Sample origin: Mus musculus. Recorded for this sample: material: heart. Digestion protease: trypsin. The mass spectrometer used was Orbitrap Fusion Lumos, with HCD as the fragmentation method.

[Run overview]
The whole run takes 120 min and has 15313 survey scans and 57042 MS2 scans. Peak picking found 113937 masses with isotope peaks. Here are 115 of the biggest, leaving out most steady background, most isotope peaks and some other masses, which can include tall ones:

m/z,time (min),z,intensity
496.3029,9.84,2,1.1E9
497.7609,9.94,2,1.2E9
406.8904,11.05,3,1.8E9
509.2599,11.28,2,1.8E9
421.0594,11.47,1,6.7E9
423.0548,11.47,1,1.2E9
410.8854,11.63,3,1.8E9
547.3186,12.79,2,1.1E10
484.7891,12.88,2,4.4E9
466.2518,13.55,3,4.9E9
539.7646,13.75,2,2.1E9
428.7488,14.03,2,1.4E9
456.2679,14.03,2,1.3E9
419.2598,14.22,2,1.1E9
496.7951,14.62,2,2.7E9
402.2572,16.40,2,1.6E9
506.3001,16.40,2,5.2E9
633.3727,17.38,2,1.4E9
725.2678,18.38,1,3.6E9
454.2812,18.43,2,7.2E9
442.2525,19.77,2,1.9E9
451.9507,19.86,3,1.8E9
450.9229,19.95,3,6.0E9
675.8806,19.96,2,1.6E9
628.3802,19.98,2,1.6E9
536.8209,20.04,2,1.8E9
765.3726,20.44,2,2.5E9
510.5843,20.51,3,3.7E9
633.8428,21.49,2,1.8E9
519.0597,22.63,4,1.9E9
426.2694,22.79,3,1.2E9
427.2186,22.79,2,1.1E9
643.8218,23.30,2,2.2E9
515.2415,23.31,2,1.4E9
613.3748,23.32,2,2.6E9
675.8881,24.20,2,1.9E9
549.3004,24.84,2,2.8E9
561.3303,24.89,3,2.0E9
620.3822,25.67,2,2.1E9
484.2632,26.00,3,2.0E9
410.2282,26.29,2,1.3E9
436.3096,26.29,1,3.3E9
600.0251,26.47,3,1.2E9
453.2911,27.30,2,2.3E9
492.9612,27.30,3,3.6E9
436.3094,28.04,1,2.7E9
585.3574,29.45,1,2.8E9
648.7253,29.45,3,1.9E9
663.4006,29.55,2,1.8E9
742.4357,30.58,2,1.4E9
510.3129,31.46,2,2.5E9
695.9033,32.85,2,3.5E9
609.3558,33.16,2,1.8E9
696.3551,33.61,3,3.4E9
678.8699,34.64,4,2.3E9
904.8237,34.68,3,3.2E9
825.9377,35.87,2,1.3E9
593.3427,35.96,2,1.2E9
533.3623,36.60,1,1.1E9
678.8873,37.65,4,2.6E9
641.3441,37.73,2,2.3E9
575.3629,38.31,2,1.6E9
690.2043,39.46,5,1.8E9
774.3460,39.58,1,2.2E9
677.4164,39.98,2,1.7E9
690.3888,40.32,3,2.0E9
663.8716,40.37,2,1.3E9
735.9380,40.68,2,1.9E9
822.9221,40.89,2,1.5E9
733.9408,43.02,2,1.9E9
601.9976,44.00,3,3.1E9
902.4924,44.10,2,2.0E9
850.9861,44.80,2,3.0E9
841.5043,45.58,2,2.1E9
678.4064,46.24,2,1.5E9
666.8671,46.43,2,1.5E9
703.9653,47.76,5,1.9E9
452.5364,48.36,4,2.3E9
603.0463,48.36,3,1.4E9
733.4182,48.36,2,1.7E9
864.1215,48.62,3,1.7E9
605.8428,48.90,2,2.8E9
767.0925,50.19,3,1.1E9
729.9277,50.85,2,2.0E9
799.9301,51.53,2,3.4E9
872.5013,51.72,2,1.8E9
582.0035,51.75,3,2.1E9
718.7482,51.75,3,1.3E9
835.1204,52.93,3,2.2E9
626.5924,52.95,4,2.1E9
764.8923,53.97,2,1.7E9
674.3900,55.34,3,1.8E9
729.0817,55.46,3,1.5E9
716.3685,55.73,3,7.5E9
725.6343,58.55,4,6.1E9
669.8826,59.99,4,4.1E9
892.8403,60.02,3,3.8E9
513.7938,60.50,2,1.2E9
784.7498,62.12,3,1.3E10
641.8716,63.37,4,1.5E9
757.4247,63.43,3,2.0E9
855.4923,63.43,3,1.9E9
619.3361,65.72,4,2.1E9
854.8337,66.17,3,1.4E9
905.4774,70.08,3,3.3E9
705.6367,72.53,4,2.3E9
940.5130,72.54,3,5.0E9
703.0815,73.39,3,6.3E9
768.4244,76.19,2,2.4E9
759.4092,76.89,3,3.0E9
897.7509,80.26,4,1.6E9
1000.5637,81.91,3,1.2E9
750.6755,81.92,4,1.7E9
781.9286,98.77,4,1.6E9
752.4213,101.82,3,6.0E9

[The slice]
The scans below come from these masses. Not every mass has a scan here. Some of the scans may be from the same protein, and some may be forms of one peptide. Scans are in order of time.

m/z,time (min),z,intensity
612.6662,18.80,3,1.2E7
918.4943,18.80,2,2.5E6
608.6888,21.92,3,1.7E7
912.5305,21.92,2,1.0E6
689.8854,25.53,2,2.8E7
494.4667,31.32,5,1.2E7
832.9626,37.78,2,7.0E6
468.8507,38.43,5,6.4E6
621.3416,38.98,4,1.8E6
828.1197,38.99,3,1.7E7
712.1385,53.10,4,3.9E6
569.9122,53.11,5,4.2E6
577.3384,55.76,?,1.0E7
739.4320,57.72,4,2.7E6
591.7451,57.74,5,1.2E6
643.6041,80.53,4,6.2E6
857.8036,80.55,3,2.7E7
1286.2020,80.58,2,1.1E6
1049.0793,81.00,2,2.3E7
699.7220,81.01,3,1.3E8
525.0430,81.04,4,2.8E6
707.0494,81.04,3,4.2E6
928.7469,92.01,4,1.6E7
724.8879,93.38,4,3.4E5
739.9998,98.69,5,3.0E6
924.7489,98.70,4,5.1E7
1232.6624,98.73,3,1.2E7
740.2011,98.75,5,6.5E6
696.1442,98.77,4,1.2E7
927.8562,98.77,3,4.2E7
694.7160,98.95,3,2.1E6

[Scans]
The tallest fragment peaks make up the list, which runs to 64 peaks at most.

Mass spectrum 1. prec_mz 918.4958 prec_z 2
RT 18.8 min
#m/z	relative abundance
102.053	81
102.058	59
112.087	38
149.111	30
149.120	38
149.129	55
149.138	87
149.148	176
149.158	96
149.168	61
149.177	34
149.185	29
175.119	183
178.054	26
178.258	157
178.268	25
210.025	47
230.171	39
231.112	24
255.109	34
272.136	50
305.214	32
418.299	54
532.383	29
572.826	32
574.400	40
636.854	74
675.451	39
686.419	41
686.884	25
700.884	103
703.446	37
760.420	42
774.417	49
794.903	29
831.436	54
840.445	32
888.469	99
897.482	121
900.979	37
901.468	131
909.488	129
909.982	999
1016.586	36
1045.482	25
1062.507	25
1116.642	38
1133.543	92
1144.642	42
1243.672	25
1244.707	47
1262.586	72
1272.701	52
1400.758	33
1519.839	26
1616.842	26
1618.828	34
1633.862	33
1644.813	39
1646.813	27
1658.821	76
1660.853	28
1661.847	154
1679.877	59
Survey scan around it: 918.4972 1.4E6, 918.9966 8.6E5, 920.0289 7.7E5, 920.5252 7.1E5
Fragment annotation: 112.087 is immonium R-NH3, 175.119 is y1, 272.136 is y2-NH3, 305.214 is cleaved tag, 418.299 is b1, 572.826 is b7^2, 574.400 is b2, 636.854 is b8^2, 675.451 is a3, 686.419 is b3-NH3, 700.884 is b9^2, 703.446 is b3, 774.417 is b10^2, 831.436 is b11^2, 909.488 is prec-H2O^2, 909.982 is prec-NH3^2, 1016.586 is b6, 1045.482 is y8-NH3, 1062.507 is y8, 1116.642 is a7, 1133.543 is y9, 1144.642 is b7, 1244.707 is a8, 1262.586 is y10, 1272.701 is b8, 1400.758 is b9
Candidate peptides:
#1 (tmtpro)-LREANQQQQFNR - 99%
Protein: Spectrin alpha chain, non-erythrocytic 1 (Sptan1, P16546)

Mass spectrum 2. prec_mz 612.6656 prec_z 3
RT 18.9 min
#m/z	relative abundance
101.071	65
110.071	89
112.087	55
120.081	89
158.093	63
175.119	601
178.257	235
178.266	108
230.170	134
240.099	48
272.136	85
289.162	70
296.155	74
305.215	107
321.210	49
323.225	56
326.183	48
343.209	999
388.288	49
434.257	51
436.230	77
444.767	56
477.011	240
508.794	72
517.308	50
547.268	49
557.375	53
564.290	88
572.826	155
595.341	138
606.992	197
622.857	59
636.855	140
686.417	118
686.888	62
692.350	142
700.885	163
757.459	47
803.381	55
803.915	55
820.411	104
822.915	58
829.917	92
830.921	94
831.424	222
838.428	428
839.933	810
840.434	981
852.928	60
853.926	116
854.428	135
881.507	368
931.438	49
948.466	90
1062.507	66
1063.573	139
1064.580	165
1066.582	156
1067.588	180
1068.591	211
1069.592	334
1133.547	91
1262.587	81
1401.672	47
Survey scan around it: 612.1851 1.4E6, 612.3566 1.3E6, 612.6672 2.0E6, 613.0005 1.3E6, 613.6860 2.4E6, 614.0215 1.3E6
The same neutral mass as scan 1, at another charge and at about the same time. The peaks in common include that scan's b7^2, b8^2, b9^2, y1, y8, y9 and y10.
Fragment annotation: 101.071 is immonium Q, 112.087 is immonium R-NH3, 120.081 is immonium F, 158.093 is y1-NH3, 175.119 is y1, 272.136 is y2-NH3, 289.162 is y2, 305.215 is cleaved tag, 436.230 is y3, 444.767 is b5^2, 508.794 is b6^2, 547.268 is y4-NH3, 557.375 is b2-NH3, 564.290 is y4, 572.826 is b7^2, 606.992 is prec-NH3^3, 636.855 is b8^2, 686.417 is b3-NH3, 692.350 is y5, 700.885 is b9^2, 757.459 is b4-NH3, 803.381 is y6-NH3, 820.411 is y6, 931.438 is y7-NH3, 948.466 is y7, 1062.507 is y8, 1133.547 is y9, 1262.587 is y10, 1401.672 is y11-NH3
Candidate peptides:
#1 (tmtpro)-LREANQQQQFNR - 99%
Protein: Spectrin alpha chain, non-erythrocytic 1 (Sptan1, P16546)

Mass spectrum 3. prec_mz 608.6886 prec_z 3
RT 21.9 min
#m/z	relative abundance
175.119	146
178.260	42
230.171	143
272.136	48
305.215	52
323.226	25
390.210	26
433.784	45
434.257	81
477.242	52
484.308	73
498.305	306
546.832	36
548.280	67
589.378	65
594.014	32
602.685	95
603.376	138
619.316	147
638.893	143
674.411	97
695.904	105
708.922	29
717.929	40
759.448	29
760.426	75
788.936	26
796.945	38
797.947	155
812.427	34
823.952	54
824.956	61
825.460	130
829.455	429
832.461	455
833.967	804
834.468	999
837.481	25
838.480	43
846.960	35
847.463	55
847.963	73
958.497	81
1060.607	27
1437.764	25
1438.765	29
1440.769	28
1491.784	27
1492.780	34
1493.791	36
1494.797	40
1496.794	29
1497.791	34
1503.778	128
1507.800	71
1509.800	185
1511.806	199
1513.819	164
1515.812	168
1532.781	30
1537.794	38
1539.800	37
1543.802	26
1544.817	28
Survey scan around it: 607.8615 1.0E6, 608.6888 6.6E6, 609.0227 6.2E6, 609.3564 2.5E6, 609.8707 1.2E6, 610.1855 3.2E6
Fragment annotation: 175.119 is y1, 272.136 is y2-NH3, 305.215 is cleaved tag, 390.210 is y3, 433.784 is b2^2, 434.257 is b1, 477.242 is y4, 498.305 is b3^2, 546.832 is b4^2, 548.280 is y5, 602.685 is prec-H2O^3, 603.376 is b5^2, 619.316 is y6, 638.893 is b6^2, 674.411 is b7^2, 695.904 is y10^2, 708.922 is b8-H2O^2, 717.929 is b8^2, 759.448 is b9-H2O^2, 812.427 is y8-NH3, 829.455 is y8, 958.497 is y9
Candidate peptides:
#1 (tmtpro)-EK(tmtpro)EPIAASTNR - 99%
Protein: Spectrin alpha chain, non-erythrocytic 1 (Sptan1, P16546)

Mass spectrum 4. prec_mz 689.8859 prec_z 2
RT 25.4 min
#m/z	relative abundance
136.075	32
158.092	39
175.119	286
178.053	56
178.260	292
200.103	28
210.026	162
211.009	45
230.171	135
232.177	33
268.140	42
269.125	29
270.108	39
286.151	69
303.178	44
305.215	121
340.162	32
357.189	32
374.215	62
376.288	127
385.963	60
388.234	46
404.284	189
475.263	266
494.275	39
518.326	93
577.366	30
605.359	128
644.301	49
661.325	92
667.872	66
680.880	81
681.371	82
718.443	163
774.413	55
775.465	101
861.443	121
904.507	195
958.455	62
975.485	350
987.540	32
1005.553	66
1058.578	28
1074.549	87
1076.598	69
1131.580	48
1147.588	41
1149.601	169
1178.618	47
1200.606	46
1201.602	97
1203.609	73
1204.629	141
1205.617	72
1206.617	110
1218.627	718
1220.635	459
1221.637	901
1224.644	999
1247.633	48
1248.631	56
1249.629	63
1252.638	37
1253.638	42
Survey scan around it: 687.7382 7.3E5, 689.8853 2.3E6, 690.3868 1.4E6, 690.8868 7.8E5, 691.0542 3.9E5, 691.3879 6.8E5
Fragment annotation: 158.092 is y1-NH3, 175.119 is y1, 286.151 is y2-NH3, 303.178 is y2, 305.215 is cleaved tag, 357.189 is y3-NH3, 374.215 is y3, 376.288 is a1, 404.284 is b1, 475.263 is y4, 518.326 is b2, 577.366 is a3, 605.359 is b3, 644.301 is y6-NH3, 661.325 is y6, 680.880 is prec-H2O^2, 681.371 is prec-NH3^2, 718.443 is b4, 774.413 is y7, 775.465 is b5, 861.443 is y8, 904.507 is b6, 958.455 is y9-NH3, 975.485 is y9, 987.540 is b7-H2O, 1005.553 is b7, 1058.578 is b8-H2O, 1076.598 is b8
Candidate peptides:
#1 (tmtpro)-VNSLGETAQR - 99%
Protein: Spectrin alpha chain, non-erythrocytic 1 (Sptan1, P16546)

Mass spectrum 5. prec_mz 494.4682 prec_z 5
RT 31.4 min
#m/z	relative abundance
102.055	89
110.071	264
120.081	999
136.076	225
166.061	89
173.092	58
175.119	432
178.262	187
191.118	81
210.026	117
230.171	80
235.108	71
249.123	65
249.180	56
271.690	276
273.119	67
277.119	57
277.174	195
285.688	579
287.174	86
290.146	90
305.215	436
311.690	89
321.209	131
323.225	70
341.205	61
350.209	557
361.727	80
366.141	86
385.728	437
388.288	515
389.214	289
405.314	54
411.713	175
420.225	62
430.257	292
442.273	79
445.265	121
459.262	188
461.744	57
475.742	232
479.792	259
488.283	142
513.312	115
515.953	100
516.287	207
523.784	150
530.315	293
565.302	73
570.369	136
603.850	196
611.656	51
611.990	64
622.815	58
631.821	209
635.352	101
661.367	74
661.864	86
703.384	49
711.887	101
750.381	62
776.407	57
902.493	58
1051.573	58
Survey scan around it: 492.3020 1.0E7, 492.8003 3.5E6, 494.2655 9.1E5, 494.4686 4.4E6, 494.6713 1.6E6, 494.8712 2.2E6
Fragment annotation: 102.055 is immonium E, 110.071 is immonium H, 120.081 is immonium F, 175.119 is y1, 249.123 is internal FT, 273.119 is y2-NH3, 277.119 is internal FE, 277.174 is b2-NH3^2, 285.688 is b2^2, 287.174 is y4^3, 290.146 is y2, 305.215 is cleaved tag, 341.205 is b3-H2O^2, 350.209 is b3^2, 361.727 is y3^2, 385.728 is b4^2, 405.314 is a1, 430.257 is y4^2, 459.262 is b5^2, 479.792 is y5^2, 523.784 is b6^2, 530.315 is y6^2, 565.302 is b7-H2O^2, 570.369 is b2, 603.850 is y7^2, 622.815 is b8-H2O^2, 631.821 is b8^2, 661.367 is y8^2, 661.864 is y8^2 13C, 711.887 is y9^2, 776.407 is y10^2
Candidate peptides:
#1 K(tmtpro)HEAFETDFTVHK(tmtpro)DR - 90%
#2 (tmtpro)-KHEAFETDFTVHK(tmtpro)DR - 5%
Protein: Spectrin alpha chain, non-erythrocytic 1 (Sptan1, P16546)

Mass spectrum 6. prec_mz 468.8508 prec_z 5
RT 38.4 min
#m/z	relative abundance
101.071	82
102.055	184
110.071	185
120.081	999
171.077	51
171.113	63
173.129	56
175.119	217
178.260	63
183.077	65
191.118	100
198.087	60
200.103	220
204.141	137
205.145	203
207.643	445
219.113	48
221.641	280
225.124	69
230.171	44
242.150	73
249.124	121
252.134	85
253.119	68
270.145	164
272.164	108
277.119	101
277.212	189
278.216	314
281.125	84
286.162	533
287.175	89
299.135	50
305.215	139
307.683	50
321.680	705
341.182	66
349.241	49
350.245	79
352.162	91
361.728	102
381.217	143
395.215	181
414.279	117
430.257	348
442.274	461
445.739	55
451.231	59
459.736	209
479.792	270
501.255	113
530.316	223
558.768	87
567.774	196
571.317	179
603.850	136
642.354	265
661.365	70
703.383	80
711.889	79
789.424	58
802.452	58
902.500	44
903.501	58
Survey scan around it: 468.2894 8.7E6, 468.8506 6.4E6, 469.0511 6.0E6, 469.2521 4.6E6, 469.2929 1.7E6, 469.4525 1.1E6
Relative to scan 5, this peptide measures about 128.09 Da lighter. The peaks in common include that scan's y3^2, y4^2, y4^3, y5^2, y6^2, y7^2, y8^2 and y9^2. Shifted by that mass, divided by the ion's charge: that scan's b2 to 442.274 (b1 here), b2^2 to 221.641 (b1^2 here), b3^2 to 286.162 (b2^2 here), b4^2 to 321.680 (b3^2 here), b5^2 to 395.215 (b4^2 here).
Fragment annotation: 102.055 is immonium E, 110.071 is immonium H, 120.081 is immonium F, 175.119 is y1, 191.118 is internal AF-CO, 219.113 is internal AF, 221.641 is b1^2, 249.124 is internal FT, 277.119 is internal FE, 286.162 is b2^2, 287.175 is y4^3, 305.215 is cleaved tag, 321.680 is b3^2, 361.728 is y3^2, 395.215 is b4^2, 414.279 is a1, 430.257 is y4^2, 442.274 is b1, 459.736 is b5^2, 479.792 is y5^2, 501.255 is b6-H2O^2, 530.316 is y6^2, 558.768 is b7-H2O^2, 567.774 is b7^2, 571.317 is b2, 603.850 is y7^2, 642.354 is b3, 661.365 is y8^2, 711.889 is y9^2, 789.424 is b4
Candidate peptides:
#1 (tmtpro)-HEAFETDFTVHK(tmtpro)DR - 99%
Protein: Spectrin alpha chain, non-erythrocytic 1 (Sptan1, P16546)

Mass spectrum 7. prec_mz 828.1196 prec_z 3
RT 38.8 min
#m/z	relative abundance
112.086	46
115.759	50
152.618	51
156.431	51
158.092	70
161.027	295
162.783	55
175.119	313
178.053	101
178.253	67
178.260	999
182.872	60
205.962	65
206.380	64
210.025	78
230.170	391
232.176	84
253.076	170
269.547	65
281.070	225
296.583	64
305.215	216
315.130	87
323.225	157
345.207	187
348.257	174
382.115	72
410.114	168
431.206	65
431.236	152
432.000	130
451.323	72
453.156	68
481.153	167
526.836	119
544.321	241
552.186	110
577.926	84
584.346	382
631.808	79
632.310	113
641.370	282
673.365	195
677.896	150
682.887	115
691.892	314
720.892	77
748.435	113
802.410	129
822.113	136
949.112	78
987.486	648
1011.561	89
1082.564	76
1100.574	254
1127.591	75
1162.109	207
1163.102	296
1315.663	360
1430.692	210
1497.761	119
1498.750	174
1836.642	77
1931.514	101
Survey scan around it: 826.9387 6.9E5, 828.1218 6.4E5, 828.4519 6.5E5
Fragment annotation: 112.086 is immonium R-NH3, 158.092 is y1-NH3, 175.119 is y1, 305.215 is cleaved tag, 315.130 is internal GQE, 431.236 is y3, 526.836 is b4^2, 544.321 is y4, 584.346 is b5^2, 641.370 is b6^2, 673.365 is y5, 682.887 is b7-H2O^2, 691.892 is b7^2, 748.435 is b8^2, 802.410 is y6, 822.113 is prec-H2O^3, 987.486 is y8, 1082.564 is y9-H2O, 1100.574 is y9, 1315.663 is y11, 1430.692 is y12
Candidate peptides:
#1 (tmtpro)-K(tmtpro)LSDDNTIGQEEIQQR - 99%
Protein: Spectrin alpha chain, non-erythrocytic 1 (Sptan1, P16546)

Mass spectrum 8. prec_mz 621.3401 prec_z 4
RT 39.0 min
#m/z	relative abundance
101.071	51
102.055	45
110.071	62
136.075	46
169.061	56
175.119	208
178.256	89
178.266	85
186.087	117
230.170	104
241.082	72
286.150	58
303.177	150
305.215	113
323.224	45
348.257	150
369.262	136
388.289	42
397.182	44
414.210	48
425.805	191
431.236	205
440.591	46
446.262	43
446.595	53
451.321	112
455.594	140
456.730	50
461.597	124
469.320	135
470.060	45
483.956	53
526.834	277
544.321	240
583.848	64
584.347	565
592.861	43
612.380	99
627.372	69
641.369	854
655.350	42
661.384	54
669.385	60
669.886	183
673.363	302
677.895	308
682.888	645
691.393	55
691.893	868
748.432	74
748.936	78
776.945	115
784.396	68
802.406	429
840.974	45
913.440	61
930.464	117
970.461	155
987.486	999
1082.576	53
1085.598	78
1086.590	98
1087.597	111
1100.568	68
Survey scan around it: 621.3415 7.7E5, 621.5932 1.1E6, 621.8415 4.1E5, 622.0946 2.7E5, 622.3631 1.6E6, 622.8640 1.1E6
Same neutral mass as scan 7, at another charge and at about the same time. Recurring here: that scan's b8^2, y1, y3, y4, y5, y6, y8 and y9.
Fragment annotation: 101.071 is immonium Q, 102.055 is immonium E, 175.119 is y1, 186.087 is internal GQ, 286.150 is y2-NH3, 303.177 is y2, 305.215 is cleaved tag, 369.262 is b1^2, 414.210 is y3-NH3, 425.805 is b2^2, 431.236 is y3, 456.730 is y7-H2O^2, 469.320 is b3^2, 526.834 is b4^2, 544.321 is y4, 584.347 is b5^2, 641.369 is b6^2, 655.350 is y5-H2O, 673.363 is y5, 682.888 is b7-H2O^2, 691.893 is b7^2, 748.432 is b8^2, 748.936 is b8^2 13C, 776.945 is b9^2, 784.396 is y6-H2O, 802.406 is y6, 840.974 is b10^2, 913.440 is y7-NH3, 930.464 is y7, 970.461 is y8-NH3, 987.486 is y8, 1100.568 is y9
Candidate peptides:
#1 (tmtpro)-K(tmtpro)LSDDNTIGQEEIQQR - 99%
Protein: Spectrin alpha chain, non-erythrocytic 1 (Sptan1, P16546)

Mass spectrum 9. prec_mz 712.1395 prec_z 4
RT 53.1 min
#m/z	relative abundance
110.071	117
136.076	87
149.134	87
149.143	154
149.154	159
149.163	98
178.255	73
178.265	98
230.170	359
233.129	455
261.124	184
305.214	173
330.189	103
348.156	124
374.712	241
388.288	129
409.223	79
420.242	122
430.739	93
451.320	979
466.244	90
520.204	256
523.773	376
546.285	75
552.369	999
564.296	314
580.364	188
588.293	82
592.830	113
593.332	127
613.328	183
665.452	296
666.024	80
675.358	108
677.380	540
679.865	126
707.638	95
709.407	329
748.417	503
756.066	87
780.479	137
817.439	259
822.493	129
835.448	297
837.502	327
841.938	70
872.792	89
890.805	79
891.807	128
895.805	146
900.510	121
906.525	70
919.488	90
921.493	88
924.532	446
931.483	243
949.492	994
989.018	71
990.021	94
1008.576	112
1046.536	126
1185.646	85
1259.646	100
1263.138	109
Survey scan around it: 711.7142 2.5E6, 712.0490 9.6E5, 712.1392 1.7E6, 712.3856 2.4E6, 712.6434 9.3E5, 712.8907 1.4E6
Fragment annotation: 110.071 is immonium H, 305.214 is cleaved tag, 430.739 is b4^2, 451.320 is y1, 523.773 is b6^2, 580.364 is y2, 588.293 is b7^2, 613.328 is b10^3, 675.358 is b11^3, 707.638 is prec-H2O^4, 709.407 is y3, 756.066 is b13^3, 822.493 is y4, 900.510 is y9^2, 919.488 is b10^2, 1008.576 is y5, 1046.536 is b6
Candidate peptides:
#1 (tmtpro)-FHRDADETK(tmtpro)EWIEEK(tmtpro) - 99%
Protein: Spectrin alpha chain, non-erythrocytic 1 (Sptan1, P16546)
Probably mixed in: (tmtpro)-DGSLASNPYSGDLTK(tmtpro) (3+, m/z 711.72): 552.369 is y2, 564.296 is b3, 665.452 is y3, 677.380 is b4, 748.417 is b5, 780.479 is y4, 835.448 is b6, 837.502 is y5, 924.532 is y6, 949.492 is b7

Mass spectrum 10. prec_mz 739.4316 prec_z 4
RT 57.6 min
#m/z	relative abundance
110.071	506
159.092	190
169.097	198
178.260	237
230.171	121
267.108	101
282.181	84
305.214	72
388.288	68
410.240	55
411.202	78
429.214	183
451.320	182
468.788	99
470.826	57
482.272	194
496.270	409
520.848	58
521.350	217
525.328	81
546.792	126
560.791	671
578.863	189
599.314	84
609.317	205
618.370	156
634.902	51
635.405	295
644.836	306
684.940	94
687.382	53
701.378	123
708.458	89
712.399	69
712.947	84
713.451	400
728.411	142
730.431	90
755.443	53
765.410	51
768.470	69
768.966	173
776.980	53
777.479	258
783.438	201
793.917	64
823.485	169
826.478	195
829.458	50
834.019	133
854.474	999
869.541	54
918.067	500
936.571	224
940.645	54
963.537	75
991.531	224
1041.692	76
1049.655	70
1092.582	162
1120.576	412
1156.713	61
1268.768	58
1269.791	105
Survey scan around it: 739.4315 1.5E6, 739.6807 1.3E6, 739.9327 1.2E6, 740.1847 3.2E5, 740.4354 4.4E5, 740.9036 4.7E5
Fragment annotation: 110.071 is immonium H, 169.097 is internal PA, 267.108 is internal HE, 282.181 is internal PAI, 305.214 is cleaved tag, 410.240 is internal PAIQ, 451.320 is y1, 470.826 is y3^2, 496.270 is b9^2, 521.350 is y4^2, 560.791 is b10^2, 578.863 is y5^2, 599.314 is b5, 609.317 is b11^2, 635.405 is y6^2, 644.836 is b12^2, 684.940 is y7^2, 701.378 is b13^2, 712.399 is b6, 713.451 is y8^2, 755.443 is a7, 765.410 is b14^2, 768.470 is y9-H2O^2, 768.966 is y9-NH3^2, 777.479 is y9^2, 783.438 is b7, 793.917 is b15^2, 826.478 is a8, 834.019 is y10^2, 854.474 is b8, 869.541 is y11^2, 918.067 is y12^2, 940.645 is y3, 963.537 is a9, 991.531 is b9, 1041.692 is y4, 1092.582 is a10, 1120.576 is b10, 1156.713 is y5
Candidate peptides:
#1 RLEAELAAHEPAIQGVLDTGK(tmtpro)K(tmtpro) - 99%
Protein: Spectrin alpha chain, non-erythrocytic 1 (Sptan1, P16546)

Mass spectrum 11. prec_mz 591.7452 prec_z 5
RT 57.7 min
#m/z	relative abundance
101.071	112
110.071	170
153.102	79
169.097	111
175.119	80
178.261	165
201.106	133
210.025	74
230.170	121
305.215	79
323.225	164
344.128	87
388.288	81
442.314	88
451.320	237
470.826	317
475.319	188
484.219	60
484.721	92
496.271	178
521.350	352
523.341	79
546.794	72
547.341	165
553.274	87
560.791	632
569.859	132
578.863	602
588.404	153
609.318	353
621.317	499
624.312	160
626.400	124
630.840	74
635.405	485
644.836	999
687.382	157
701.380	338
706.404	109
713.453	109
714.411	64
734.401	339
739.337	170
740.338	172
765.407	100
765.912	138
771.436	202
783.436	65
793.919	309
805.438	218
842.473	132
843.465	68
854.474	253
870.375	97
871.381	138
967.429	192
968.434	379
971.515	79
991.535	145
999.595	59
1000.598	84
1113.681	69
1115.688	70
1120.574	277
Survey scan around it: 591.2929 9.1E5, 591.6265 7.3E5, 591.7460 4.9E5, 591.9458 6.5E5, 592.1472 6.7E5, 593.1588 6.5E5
The same neutral mass as scan 10, at another charge and at about the same time. The peaks in common include scan 10's b14^2, b15^2, y1, y3^2, y4^2, y5^2, y6^2 and y8^2.
Fragment annotation: 101.071 is immonium Q, 110.071 is immonium H, 169.097 is internal PA, 305.215 is cleaved tag, 442.314 is y2^2, 451.320 is y1, 470.826 is y3^2, 496.271 is b9^2, 521.350 is y4^2, 560.791 is b10^2, 569.859 is y5-H2O^2, 578.863 is y5^2, 609.318 is b11^2, 626.400 is y6-H2O^2, 635.405 is y6^2, 644.836 is b12^2, 701.380 is b13^2, 706.404 is internal DTGK(tmtpro), 713.453 is y8^2, 765.407 is b14^2, 765.912 is b14^2 13C, 783.436 is b7, 793.919 is b15^2, 854.474 is b8, 991.535 is b9, 1120.574 is b10
Candidate peptides:
#1 RLEAELAAHEPAIQGVLDTGK(tmtpro)K(tmtpro) - 99%
Protein: Spectrin alpha chain, non-erythrocytic 1 (Sptan1, P16546)

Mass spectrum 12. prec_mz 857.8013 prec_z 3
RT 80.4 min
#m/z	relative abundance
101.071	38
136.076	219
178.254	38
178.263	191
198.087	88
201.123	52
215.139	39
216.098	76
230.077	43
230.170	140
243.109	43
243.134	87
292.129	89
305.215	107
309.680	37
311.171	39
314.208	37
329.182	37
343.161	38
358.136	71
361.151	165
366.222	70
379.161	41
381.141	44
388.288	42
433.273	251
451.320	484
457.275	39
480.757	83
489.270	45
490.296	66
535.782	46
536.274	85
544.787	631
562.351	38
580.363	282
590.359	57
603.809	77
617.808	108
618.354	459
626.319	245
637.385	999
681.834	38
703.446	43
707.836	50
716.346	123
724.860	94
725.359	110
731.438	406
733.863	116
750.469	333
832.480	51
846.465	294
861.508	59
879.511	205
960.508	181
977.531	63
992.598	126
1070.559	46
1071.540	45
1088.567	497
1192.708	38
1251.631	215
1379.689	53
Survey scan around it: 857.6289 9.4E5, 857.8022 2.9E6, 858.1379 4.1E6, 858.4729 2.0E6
Fragment annotation: 101.071 is immonium Q, 136.076 is immonium Y, 198.087 is internal QS-H2O, 201.123 is internal SL, 215.139 is internal LE-CO, 216.098 is internal QS, 230.077 is internal DN, 243.109 is internal NQ, 243.134 is internal LE, 292.129 is internal QY, 305.215 is cleaved tag, 311.171 is internal QSL-H2O, 314.208 is internal SLL, 329.182 is internal QSL, 343.161 is internal IDN, 358.136 is internal DNQ, 361.151 is internal YQS-H2O, 379.161 is internal YQS, 433.273 is b1, 451.320 is y1, 490.296 is b2, 562.351 is y2-H2O, 580.363 is y2, 590.359 is a3, 618.354 is b3, 637.385 is y3, 703.446 is a4, 731.438 is b4, 750.469 is y4, 846.465 is b5, 861.508 is y5-H2O, 879.511 is y5, 960.508 is b6, 977.531 is y14^2, 992.598 is y6, 1070.559 is b7-H2O, 1071.540 is b7-NH3, 1088.567 is b7, 1192.708 is y8, 1251.631 is b8, 1379.689 is b9
Candidate peptides:
#1 (tmtpro)-QGQIDNQYQSLLELGEK(tmtpro) - 99%
Protein: a variant or close relative of Spectrin alpha chain, non-erythrocytic 1 (Sptan1, P16546)

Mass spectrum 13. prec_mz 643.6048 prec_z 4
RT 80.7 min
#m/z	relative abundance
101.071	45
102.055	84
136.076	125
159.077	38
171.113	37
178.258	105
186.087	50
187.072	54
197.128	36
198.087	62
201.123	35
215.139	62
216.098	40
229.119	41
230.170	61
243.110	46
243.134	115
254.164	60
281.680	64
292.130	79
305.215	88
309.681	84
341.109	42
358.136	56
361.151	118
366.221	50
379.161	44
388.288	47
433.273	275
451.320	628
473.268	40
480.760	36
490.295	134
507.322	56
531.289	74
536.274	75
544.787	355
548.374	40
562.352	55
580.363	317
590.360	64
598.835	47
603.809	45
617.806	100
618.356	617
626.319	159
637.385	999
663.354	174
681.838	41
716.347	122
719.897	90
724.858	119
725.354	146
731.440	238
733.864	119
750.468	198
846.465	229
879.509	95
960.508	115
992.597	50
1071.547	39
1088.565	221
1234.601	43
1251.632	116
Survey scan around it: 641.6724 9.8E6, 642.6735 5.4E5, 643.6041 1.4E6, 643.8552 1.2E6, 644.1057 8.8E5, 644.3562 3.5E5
Same neutral mass as scan 12, at another charge and at about the same time. Shared peaks include that scan's b7, b8, y1, y2, y3, y4, y5 and y6.
Fragment annotation: 101.071 is immonium Q, 102.055 is immonium E, 136.076 is immonium Y, 159.077 is internal GE-CO, 171.113 is internal LG, 186.087 is internal GQ, 187.072 is internal GE, 198.087 is internal QS-H2O, 201.123 is internal SL, 215.139 is internal LE-CO, 216.098 is internal QS, 229.119 is internal ID, 243.110 is internal NQ, 243.134 is internal LE, 281.680 is y2-H2O^2, 292.130 is internal QY, 305.215 is cleaved tag, 358.136 is internal DNQ, 361.151 is internal YQS-H2O, 379.161 is internal YQS, 433.273 is b1, 451.320 is y1, 473.268 is b2-NH3, 490.295 is b2, 562.352 is y2-H2O, 580.363 is y2, 590.360 is a3, 618.356 is b3, 637.385 is y3, 731.440 is b4, 750.468 is y4, 846.465 is b5, 879.509 is y5, 960.508 is b6, 992.597 is y6, 1071.547 is b7-NH3, 1088.565 is b7, 1234.601 is b8-NH3, 1251.632 is b8
Candidate peptides:
#1 (tmtpro)-QGQIDNQYQSLLELGEK(tmtpro) - 99%
Protein: a variant or close relative of Spectrin alpha chain, non-erythrocytic 1 (Sptan1, P16546)

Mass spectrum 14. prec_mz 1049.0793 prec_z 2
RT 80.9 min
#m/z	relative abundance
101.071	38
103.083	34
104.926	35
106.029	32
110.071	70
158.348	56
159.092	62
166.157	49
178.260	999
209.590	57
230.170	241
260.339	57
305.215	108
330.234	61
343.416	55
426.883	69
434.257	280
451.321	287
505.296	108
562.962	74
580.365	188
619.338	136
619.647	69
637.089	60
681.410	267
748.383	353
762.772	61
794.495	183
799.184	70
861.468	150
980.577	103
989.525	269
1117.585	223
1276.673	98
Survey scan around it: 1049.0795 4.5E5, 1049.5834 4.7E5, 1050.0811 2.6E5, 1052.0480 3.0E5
Fragment annotation: 101.071 is immonium Q, 159.092 is immonium W, 305.215 is cleaved tag, 434.257 is b1, 451.321 is y1, 505.296 is b2, 580.365 is y2, 619.338 is b3, 681.410 is y3, 748.383 is b4, 794.495 is y4, 861.468 is b5, 980.577 is y5, 989.525 is b6, 1117.585 is b7
Candidate peptides:
#1 (tmtpro)-EANELQQWITEK(tmtpro) - 99%
Protein: Spectrin alpha chain, non-erythrocytic 1 (Sptan1, P16546)

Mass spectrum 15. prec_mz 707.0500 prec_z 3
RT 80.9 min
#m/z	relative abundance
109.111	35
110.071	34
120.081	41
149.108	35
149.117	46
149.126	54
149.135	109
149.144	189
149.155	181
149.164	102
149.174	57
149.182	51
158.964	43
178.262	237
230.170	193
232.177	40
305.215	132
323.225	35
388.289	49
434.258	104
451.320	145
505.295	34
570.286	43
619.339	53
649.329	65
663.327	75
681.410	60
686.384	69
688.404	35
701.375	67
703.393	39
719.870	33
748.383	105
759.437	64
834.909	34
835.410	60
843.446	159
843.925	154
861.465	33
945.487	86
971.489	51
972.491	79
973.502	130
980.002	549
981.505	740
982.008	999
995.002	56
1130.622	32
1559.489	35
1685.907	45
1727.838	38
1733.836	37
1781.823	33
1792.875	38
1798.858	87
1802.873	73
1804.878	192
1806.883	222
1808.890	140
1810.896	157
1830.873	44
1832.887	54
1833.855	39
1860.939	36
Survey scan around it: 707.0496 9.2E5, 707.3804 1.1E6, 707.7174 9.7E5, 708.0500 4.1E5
Fragment annotation: 305.215 is cleaved tag, 434.258 is b1, 451.320 is y1, 505.295 is b2, 619.339 is b3, 686.384 is y8^2, 701.375 is prec-NH3^3, 703.393 is y3, 748.383 is b4, 843.446 is y11^2, 861.465 is b5, 972.491 is b6-NH3, 1130.622 is y6
Candidate peptides:
#1 (tmtpro)-EANELQQWITEK(tmtpro) + a sodium ion in place of a proton (+21.982 Da) (site open) - 40%
Protein: Spectrin alpha chain, non-erythrocytic 1 (Sptan1, P16546), if the peptide is right

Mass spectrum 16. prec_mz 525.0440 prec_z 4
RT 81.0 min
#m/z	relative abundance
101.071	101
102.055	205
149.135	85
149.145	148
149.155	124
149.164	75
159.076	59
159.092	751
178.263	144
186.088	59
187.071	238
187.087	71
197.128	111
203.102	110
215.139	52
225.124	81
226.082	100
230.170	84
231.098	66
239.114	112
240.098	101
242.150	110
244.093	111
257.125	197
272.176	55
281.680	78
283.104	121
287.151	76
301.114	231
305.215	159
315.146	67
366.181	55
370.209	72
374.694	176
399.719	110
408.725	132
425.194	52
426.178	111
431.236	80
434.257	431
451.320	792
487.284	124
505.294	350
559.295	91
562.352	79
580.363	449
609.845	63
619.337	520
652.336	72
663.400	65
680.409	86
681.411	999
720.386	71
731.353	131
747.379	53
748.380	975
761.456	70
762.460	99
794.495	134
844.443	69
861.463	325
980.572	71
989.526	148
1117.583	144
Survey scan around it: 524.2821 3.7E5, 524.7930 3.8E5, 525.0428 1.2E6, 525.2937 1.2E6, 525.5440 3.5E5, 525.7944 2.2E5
Same neutral mass as scan 14, at another charge and at about the same time. Shared peaks include scan 14's b5, b6, b7, y1, y2, y3, y4 and y5.
Fragment annotation: 101.071 is immonium Q, 102.055 is immonium E, 159.092 is immonium W, 186.088 is internal AN, 197.128 is internal IT-H2O, 203.102 is internal TE-CO, 215.139 is internal IT, 226.082 is internal NE-H2O, 231.098 is internal TE, 242.150 is internal LQ, 244.093 is internal NE, 257.125 is internal QQ, 281.680 is y2-H2O^2, 287.151 is internal QW-CO, 305.215 is cleaved tag, 315.146 is internal QW, 370.209 is internal LQQ, 434.257 is b1, 451.320 is y1, 487.284 is b2-H2O, 505.294 is b2, 562.352 is y2-H2O, 580.363 is y2, 609.845 is y7-H2O^2, 619.337 is b3, 663.400 is y3-H2O, 681.411 is y3, 720.386 is a4, 731.353 is b4-NH3, 748.380 is b4, 794.495 is y4, 844.443 is b5-NH3, 861.463 is b5, 980.572 is y5, 989.526 is b6, 1117.583 is b7
Candidate peptides:
#1 (tmtpro)-EANELQQWITEK(tmtpro) - 99%
Protein: Spectrin alpha chain, non-erythrocytic 1 (Sptan1, P16546)

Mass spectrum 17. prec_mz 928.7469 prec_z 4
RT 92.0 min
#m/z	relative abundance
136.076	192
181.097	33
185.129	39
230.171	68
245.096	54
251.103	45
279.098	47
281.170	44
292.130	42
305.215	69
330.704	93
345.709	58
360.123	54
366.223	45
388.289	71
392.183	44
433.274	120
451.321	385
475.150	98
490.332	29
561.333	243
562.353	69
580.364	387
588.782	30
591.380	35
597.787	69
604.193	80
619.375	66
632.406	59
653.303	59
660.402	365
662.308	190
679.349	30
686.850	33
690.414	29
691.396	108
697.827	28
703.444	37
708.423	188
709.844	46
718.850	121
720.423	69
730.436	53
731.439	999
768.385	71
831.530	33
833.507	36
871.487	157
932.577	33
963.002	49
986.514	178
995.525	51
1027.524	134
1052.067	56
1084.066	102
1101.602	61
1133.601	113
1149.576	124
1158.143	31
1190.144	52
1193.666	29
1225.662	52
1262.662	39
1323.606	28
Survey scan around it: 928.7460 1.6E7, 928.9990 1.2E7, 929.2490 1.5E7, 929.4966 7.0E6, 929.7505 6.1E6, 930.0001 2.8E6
Fragment annotation: 136.076 is immonium Y, 185.129 is internal LA, 245.096 is internal PM(ox), 251.103 is internal YD-CO, 279.098 is internal YD, 292.130 is internal YQ, 305.215 is cleaved tag, 345.709 is y3-H2O^2, 360.123 is internal PM(ox)D, 392.183 is internal LYD, 433.274 is b1, 451.321 is y1, 475.150 is internal PM(ox)DD, 490.332 is internal GK(tmtpro), 561.333 is b2, 562.353 is y2-H2O, 580.364 is y2, 591.380 is internal TGK(tmtpro), 604.193 is internal PM(ox)DDE, 619.375 is internal GK(tmtpro)E, 632.406 is a3, 660.402 is b3, 690.414 is y3-H2O, 691.396 is y3-NH3, 703.444 is a4, 708.423 is y3, 720.423 is internal ETGK(tmtpro), 731.439 is b4, 871.487 is y4, 963.002 is b12^2, 986.514 is y5, 1027.524 is b13^2, 1084.066 is b14^2, 1133.601 is b15^2, 1149.576 is y6, 1190.144 is b16^2, 1225.662 is b17^2, 1262.662 is y7
Candidate peptides:
#1 (tmtpro)-QQVAPM(ox)DDETGK(tmtpro)ELVLALYDYQEK(tmtpro) - 99%
Protein: Spectrin alpha chain, non-erythrocytic 1 (Sptan1, P16546)

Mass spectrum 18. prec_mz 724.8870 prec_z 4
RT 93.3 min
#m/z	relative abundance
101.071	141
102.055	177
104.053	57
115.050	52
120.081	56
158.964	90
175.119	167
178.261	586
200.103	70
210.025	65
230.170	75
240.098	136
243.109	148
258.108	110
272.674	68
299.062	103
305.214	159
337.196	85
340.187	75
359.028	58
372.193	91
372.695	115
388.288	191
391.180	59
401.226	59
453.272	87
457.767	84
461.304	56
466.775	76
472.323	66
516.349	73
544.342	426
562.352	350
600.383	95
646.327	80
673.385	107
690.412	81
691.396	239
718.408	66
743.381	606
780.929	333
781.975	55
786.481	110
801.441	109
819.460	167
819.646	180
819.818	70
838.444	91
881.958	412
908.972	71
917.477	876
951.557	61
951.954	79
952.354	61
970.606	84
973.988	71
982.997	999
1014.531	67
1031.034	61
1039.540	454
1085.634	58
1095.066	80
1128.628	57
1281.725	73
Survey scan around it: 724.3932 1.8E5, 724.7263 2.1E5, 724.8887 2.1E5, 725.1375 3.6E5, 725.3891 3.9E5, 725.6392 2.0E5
Fragment annotation: 101.071 is immonium Q, 102.055 is a1, 104.053 is immonium M, 120.081 is immonium F, 175.119 is y1, 200.103 is internal QA, 240.098 is internal EQ-H2O, 258.108 is internal EQ, 272.674 is b2-H2O^2, 305.214 is cleaved tag, 337.196 is b3-H2O^2, 401.226 is b4-H2O^2, 457.767 is b5-H2O^2, 466.775 is b5^2, 472.323 is y4, 544.342 is b2-H2O, 562.352 is b2, 600.383 is y5, 673.385 is b3-H2O, 690.412 is internal K(tmtpro)EQ, 691.396 is b3, 780.929 is y14^2, 786.481 is y7, 801.441 is b4-H2O, 819.460 is b4, 838.444 is y15^2, 881.958 is y16^2, 908.972 is y17-NH3^2, 917.477 is y17^2, 970.606 is y9, 973.988 is y18-H2O^2, 982.997 is y18^2, 1031.034 is y19-NH3^2, 1039.540 is y19^2, 1085.634 is y10, 1281.725 is y12-NH3
Candidate peptides:
#1 EK(tmtpro)EQLMASDDFGRDLASVQALLR - 99%
Protein: Spectrin alpha chain, non-erythrocytic 1 (Sptan1, P16546)

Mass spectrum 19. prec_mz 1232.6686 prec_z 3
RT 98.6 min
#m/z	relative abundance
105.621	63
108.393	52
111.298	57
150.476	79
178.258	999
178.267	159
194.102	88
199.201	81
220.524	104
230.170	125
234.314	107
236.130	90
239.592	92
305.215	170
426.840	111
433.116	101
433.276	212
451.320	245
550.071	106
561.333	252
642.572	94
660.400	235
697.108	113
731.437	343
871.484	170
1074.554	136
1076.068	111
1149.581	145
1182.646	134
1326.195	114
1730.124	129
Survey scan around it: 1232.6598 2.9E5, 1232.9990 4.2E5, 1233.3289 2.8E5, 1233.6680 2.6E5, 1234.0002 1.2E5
Relative to scan 17, the neutral mass is about 15.97 Da lighter. Shared peaks include that scan's b1, b2, b3, b4, y1, y4 and y6. Shifted by that mass, divided by the ion's charge: scan 17's b14^2 to 1076.068.
Fragment annotation: 305.215 is cleaved tag, 433.276 is b1, 451.320 is y1, 561.333 is b2, 660.400 is b3, 731.437 is b4, 871.484 is y4, 1074.554 is b7, 1076.068 is b14^2, 1149.581 is y6
Candidate peptides:
#1 (tmtpro)-QQVAPMDDETGK(tmtpro)ELVLALYDYQEK(tmtpro) - 90%
Protein: Spectrin alpha chain, non-erythrocytic 1 (Sptan1, P16546)

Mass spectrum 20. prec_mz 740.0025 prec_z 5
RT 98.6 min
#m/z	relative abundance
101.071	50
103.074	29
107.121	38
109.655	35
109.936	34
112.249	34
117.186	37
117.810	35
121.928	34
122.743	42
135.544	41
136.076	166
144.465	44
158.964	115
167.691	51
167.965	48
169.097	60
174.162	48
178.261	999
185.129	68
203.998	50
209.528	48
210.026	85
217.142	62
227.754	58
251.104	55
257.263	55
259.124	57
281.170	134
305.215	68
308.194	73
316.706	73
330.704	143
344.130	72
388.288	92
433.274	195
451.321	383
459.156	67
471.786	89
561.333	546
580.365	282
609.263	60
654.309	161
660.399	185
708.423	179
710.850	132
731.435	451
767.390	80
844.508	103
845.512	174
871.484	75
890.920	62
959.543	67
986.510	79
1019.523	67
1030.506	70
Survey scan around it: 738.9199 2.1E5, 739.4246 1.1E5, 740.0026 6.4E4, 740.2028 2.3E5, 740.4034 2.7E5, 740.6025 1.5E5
The same neutral mass as scan 19, at another charge and at about the same time. The peaks in common include scan 19's b1, b2, b3, b4, y1 and y4.
Fragment annotation: 101.071 is immonium Q, 136.076 is immonium Y, 169.097 is internal AP, 185.129 is internal LA, 305.215 is cleaved tag, 344.130 is internal PMD, 433.274 is b1, 451.321 is y1, 459.156 is internal PMDD, 561.333 is b2, 580.365 is y2, 660.399 is b3, 708.423 is y3, 731.435 is b4, 871.484 is y4, 959.543 is b6, 986.510 is y5, 1019.523 is b13^2
Candidate peptides:
#1 (tmtpro)-QQVAPMDDETGK(tmtpro)ELVLALYDYQEK(tmtpro) - 90%
Protein: Spectrin alpha chain, non-erythrocytic 1 (Sptan1, P16546)

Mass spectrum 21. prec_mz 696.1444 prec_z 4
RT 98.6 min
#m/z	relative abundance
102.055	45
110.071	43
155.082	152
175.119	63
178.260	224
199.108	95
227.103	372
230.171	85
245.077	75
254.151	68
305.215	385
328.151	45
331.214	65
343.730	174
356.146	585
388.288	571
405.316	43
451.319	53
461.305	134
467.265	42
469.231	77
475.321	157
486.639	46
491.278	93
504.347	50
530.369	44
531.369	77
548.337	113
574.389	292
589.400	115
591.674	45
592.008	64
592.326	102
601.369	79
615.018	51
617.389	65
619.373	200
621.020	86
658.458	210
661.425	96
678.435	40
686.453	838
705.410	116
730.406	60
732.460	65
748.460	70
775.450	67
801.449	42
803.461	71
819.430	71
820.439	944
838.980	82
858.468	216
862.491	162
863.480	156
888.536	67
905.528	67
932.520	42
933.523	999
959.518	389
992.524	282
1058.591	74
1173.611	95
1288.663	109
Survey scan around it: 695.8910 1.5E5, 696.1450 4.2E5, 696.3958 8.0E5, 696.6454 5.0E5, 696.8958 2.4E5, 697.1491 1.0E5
Fragment annotation: 102.055 is immonium E, 175.119 is y1, 305.215 is cleaved tag, 475.321 is b2, 574.389 is b3, 601.369 is y5, 619.373 is internal AK(tmtpro)D, 661.425 is b4, 730.406 is y6, 732.460 is internal LAK(tmtpro)D, 748.460 is b5, 801.449 is y7, 803.461 is y12^2, 838.980 is y13^2, 858.468 is y8, 862.491 is b11^2, 863.480 is b6, 959.518 is y9, 992.524 is b7, 1058.591 is y10, 1173.611 is y11
Candidate peptides:
#1 (tmtpro)-GLVSSDELAK(tmtpro)DVTGAEALLER - 99%
Protein: Spectrin alpha chain, non-erythrocytic 1 (Sptan1, P16546)

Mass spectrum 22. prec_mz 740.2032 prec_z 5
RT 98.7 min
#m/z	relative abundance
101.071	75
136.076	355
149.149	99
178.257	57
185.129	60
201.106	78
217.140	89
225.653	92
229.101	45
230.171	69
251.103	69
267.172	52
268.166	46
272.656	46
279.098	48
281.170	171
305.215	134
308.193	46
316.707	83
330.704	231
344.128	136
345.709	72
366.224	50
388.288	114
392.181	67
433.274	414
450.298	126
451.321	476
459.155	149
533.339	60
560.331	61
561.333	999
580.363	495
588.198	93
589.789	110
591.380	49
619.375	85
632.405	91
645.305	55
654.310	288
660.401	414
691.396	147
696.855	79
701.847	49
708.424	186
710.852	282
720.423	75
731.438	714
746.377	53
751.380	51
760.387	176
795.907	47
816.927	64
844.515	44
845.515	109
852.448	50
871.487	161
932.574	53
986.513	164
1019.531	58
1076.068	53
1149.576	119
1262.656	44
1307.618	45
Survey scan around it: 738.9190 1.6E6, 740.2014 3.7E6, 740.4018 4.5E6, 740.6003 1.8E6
Fragment annotation: 101.071 is immonium Q, 136.076 is immonium Y, 185.129 is internal LA, 201.106 is internal PM-CO, 229.101 is internal PM, 251.103 is internal YD-CO, 268.166 is internal VAP, 279.098 is internal YD, 305.215 is cleaved tag, 344.128 is internal PMD, 345.709 is y3-H2O^2, 392.181 is internal LYD, 433.274 is b1, 451.321 is y1, 459.155 is internal PMDD, 533.339 is a2, 561.333 is b2, 580.363 is y2, 588.198 is internal PMDDE, 591.380 is internal TGK(tmtpro), 619.375 is internal GK(tmtpro)E, 632.405 is a3, 660.401 is b3, 691.396 is y3-NH3, 708.424 is y3, 720.423 is internal ETGK(tmtpro), 731.438 is b4, 871.487 is y4, 986.513 is y5, 1019.531 is b13^2, 1076.068 is b14^2, 1149.576 is y6, 1262.656 is y7
Candidate peptides:
#1 (tmtpro)-QQVAPMDDETGK(tmtpro)ELVLALYDYQEK(tmtpro) selected as M+1 - 99%
Protein: Spectrin alpha chain, non-erythrocytic 1 (Sptan1, P16546)

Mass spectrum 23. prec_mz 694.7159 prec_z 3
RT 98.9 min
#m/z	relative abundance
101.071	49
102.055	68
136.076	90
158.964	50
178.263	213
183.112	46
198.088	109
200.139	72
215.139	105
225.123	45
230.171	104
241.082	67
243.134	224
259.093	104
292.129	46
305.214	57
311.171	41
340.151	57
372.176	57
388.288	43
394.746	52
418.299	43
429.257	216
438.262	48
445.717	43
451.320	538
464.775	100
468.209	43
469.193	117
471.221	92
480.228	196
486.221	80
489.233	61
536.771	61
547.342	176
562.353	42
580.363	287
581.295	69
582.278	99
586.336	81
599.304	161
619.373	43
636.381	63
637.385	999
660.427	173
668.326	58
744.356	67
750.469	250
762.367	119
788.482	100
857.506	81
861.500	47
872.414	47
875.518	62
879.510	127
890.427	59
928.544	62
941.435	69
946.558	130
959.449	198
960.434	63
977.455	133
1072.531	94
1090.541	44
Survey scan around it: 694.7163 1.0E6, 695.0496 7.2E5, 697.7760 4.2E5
Fragment annotation: 101.071 is a1, 102.055 is immonium E, 136.076 is immonium Y, 200.139 is a2, 215.139 is internal EL-CO, 225.123 is internal EL-H2O, 241.082 is internal EE-H2O, 243.134 is internal EL, 259.093 is internal EE, 292.129 is internal YQ, 305.214 is cleaved tag, 340.151 is b3-NH3, 372.176 is internal EEL, 451.320 is y1, 468.209 is b4-H2O, 469.193 is b4-NH3, 486.221 is b4, 562.353 is y2-H2O, 580.363 is y2, 581.295 is b5-H2O, 582.278 is b5-NH3, 599.304 is b5, 619.373 is y3-H2O, 637.385 is y3, 744.356 is b6-H2O, 750.469 is y4, 762.367 is b6, 861.500 is y5-H2O, 872.414 is b7-H2O, 879.510 is y5, 890.427 is b7, 959.449 is b8-H2O, 960.434 is b8-NH3, 977.455 is b8, 1072.531 is b9-H2O, 1090.541 is b9
Candidate peptides:
#1 QVEELYQSLLELGEK(tmtpro) - 99%
Protein: Spectrin alpha chain, non-erythrocytic 1 (Sptan1, P16546)

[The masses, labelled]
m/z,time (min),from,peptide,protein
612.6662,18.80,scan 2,(tmtpro)-LREANQQQQFNR,Sptan1
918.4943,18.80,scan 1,(tmtpro)-LREANQQQQFNR,Sptan1
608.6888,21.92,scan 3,(tmtpro)-EK(tmtpro)EPIAASTNR,Sptan1
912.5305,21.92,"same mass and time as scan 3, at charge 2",(tmtpro)-EK(tmtpro)EPIAASTNR,Sptan1
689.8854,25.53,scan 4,(tmtpro)-VNSLGETAQR,Sptan1
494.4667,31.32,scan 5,K(tmtpro)HEAFETDFTVHK(tmtpro)DR (site uncertain),Sptan1
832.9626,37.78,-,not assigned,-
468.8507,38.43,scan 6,(tmtpro)-HEAFETDFTVHK(tmtpro)DR,Sptan1
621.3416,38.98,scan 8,(tmtpro)-K(tmtpro)LSDDNTIGQEEIQQR,Sptan1
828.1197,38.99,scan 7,(tmtpro)-K(tmtpro)LSDDNTIGQEEIQQR,Sptan1
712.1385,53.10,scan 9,(tmtpro)-FHRDADETK(tmtpro)EWIEEK(tmtpro),Sptan1
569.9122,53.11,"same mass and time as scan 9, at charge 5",(tmtpro)-FHRDADETK(tmtpro)EWIEEK(tmtpro),Sptan1
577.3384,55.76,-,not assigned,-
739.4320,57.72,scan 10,RLEAELAAHEPAIQGVLDTGK(tmtpro)K(tmtpro),Sptan1
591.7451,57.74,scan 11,RLEAELAAHEPAIQGVLDTGK(tmtpro)K(tmtpro),Sptan1
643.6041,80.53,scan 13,(tmtpro)-QGQIDNQYQSLLELGEK(tmtpro),a variant or close relative of Sptan1
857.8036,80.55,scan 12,(tmtpro)-QGQIDNQYQSLLELGEK(tmtpro),a variant or close relative of Sptan1
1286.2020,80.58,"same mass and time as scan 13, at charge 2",(tmtpro)-QGQIDNQYQSLLELGEK(tmtpro),a variant or close relative of Sptan1
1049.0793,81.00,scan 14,(tmtpro)-EANELQQWITEK(tmtpro),Sptan1
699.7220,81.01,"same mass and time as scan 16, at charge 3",(tmtpro)-EANELQQWITEK(tmtpro),Sptan1
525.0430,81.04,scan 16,(tmtpro)-EANELQQWITEK(tmtpro),Sptan1
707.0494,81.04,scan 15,(tmtpro)-EANELQQWITEK(tmtpro) with a sodium ion in place of a proton (+21.982 Da) (unlocalised) (only a guess),"Sptan1, if the peptide is right"
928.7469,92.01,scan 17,(tmtpro)-QQVAPM(ox)DDETGK(tmtpro)ELVLALYDYQEK(tmtpro),Sptan1
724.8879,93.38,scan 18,EK(tmtpro)EQLMASDDFGRDLASVQALLR,Sptan1
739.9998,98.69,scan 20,(tmtpro)-QQVAPMDDETGK(tmtpro)ELVLALYDYQEK(tmtpro),Sptan1
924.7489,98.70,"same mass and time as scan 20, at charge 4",(tmtpro)-QQVAPMDDETGK(tmtpro)ELVLALYDYQEK(tmtpro),Sptan1
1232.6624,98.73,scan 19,(tmtpro)-QQVAPMDDETGK(tmtpro)ELVLALYDYQEK(tmtpro),Sptan1
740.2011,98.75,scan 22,(tmtpro)-QQVAPMDDETGK(tmtpro)ELVLALYDYQEK(tmtpro) selected as M+1,Sptan1
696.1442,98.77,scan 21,(tmtpro)-GLVSSDELAK(tmtpro)DVTGAEALLER,Sptan1
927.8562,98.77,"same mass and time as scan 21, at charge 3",(tmtpro)-GLVSSDELAK(tmtpro)DVTGAEALLER,Sptan1
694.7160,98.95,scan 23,QVEELYQSLLELGEK(tmtpro),Sptan1

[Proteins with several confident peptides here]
- Scans 1, 2, 3, 4, 5, 6, 7, 8, 9, 10, 11, 12, 13, 14, 16, 17, 18, 19, 20, 21, 22 and 23: 14 peptides of Spectrin alpha chain, non-erythrocytic 1 (Sptan1, P16546) or of its close relatives. Scan 15 may belong here too.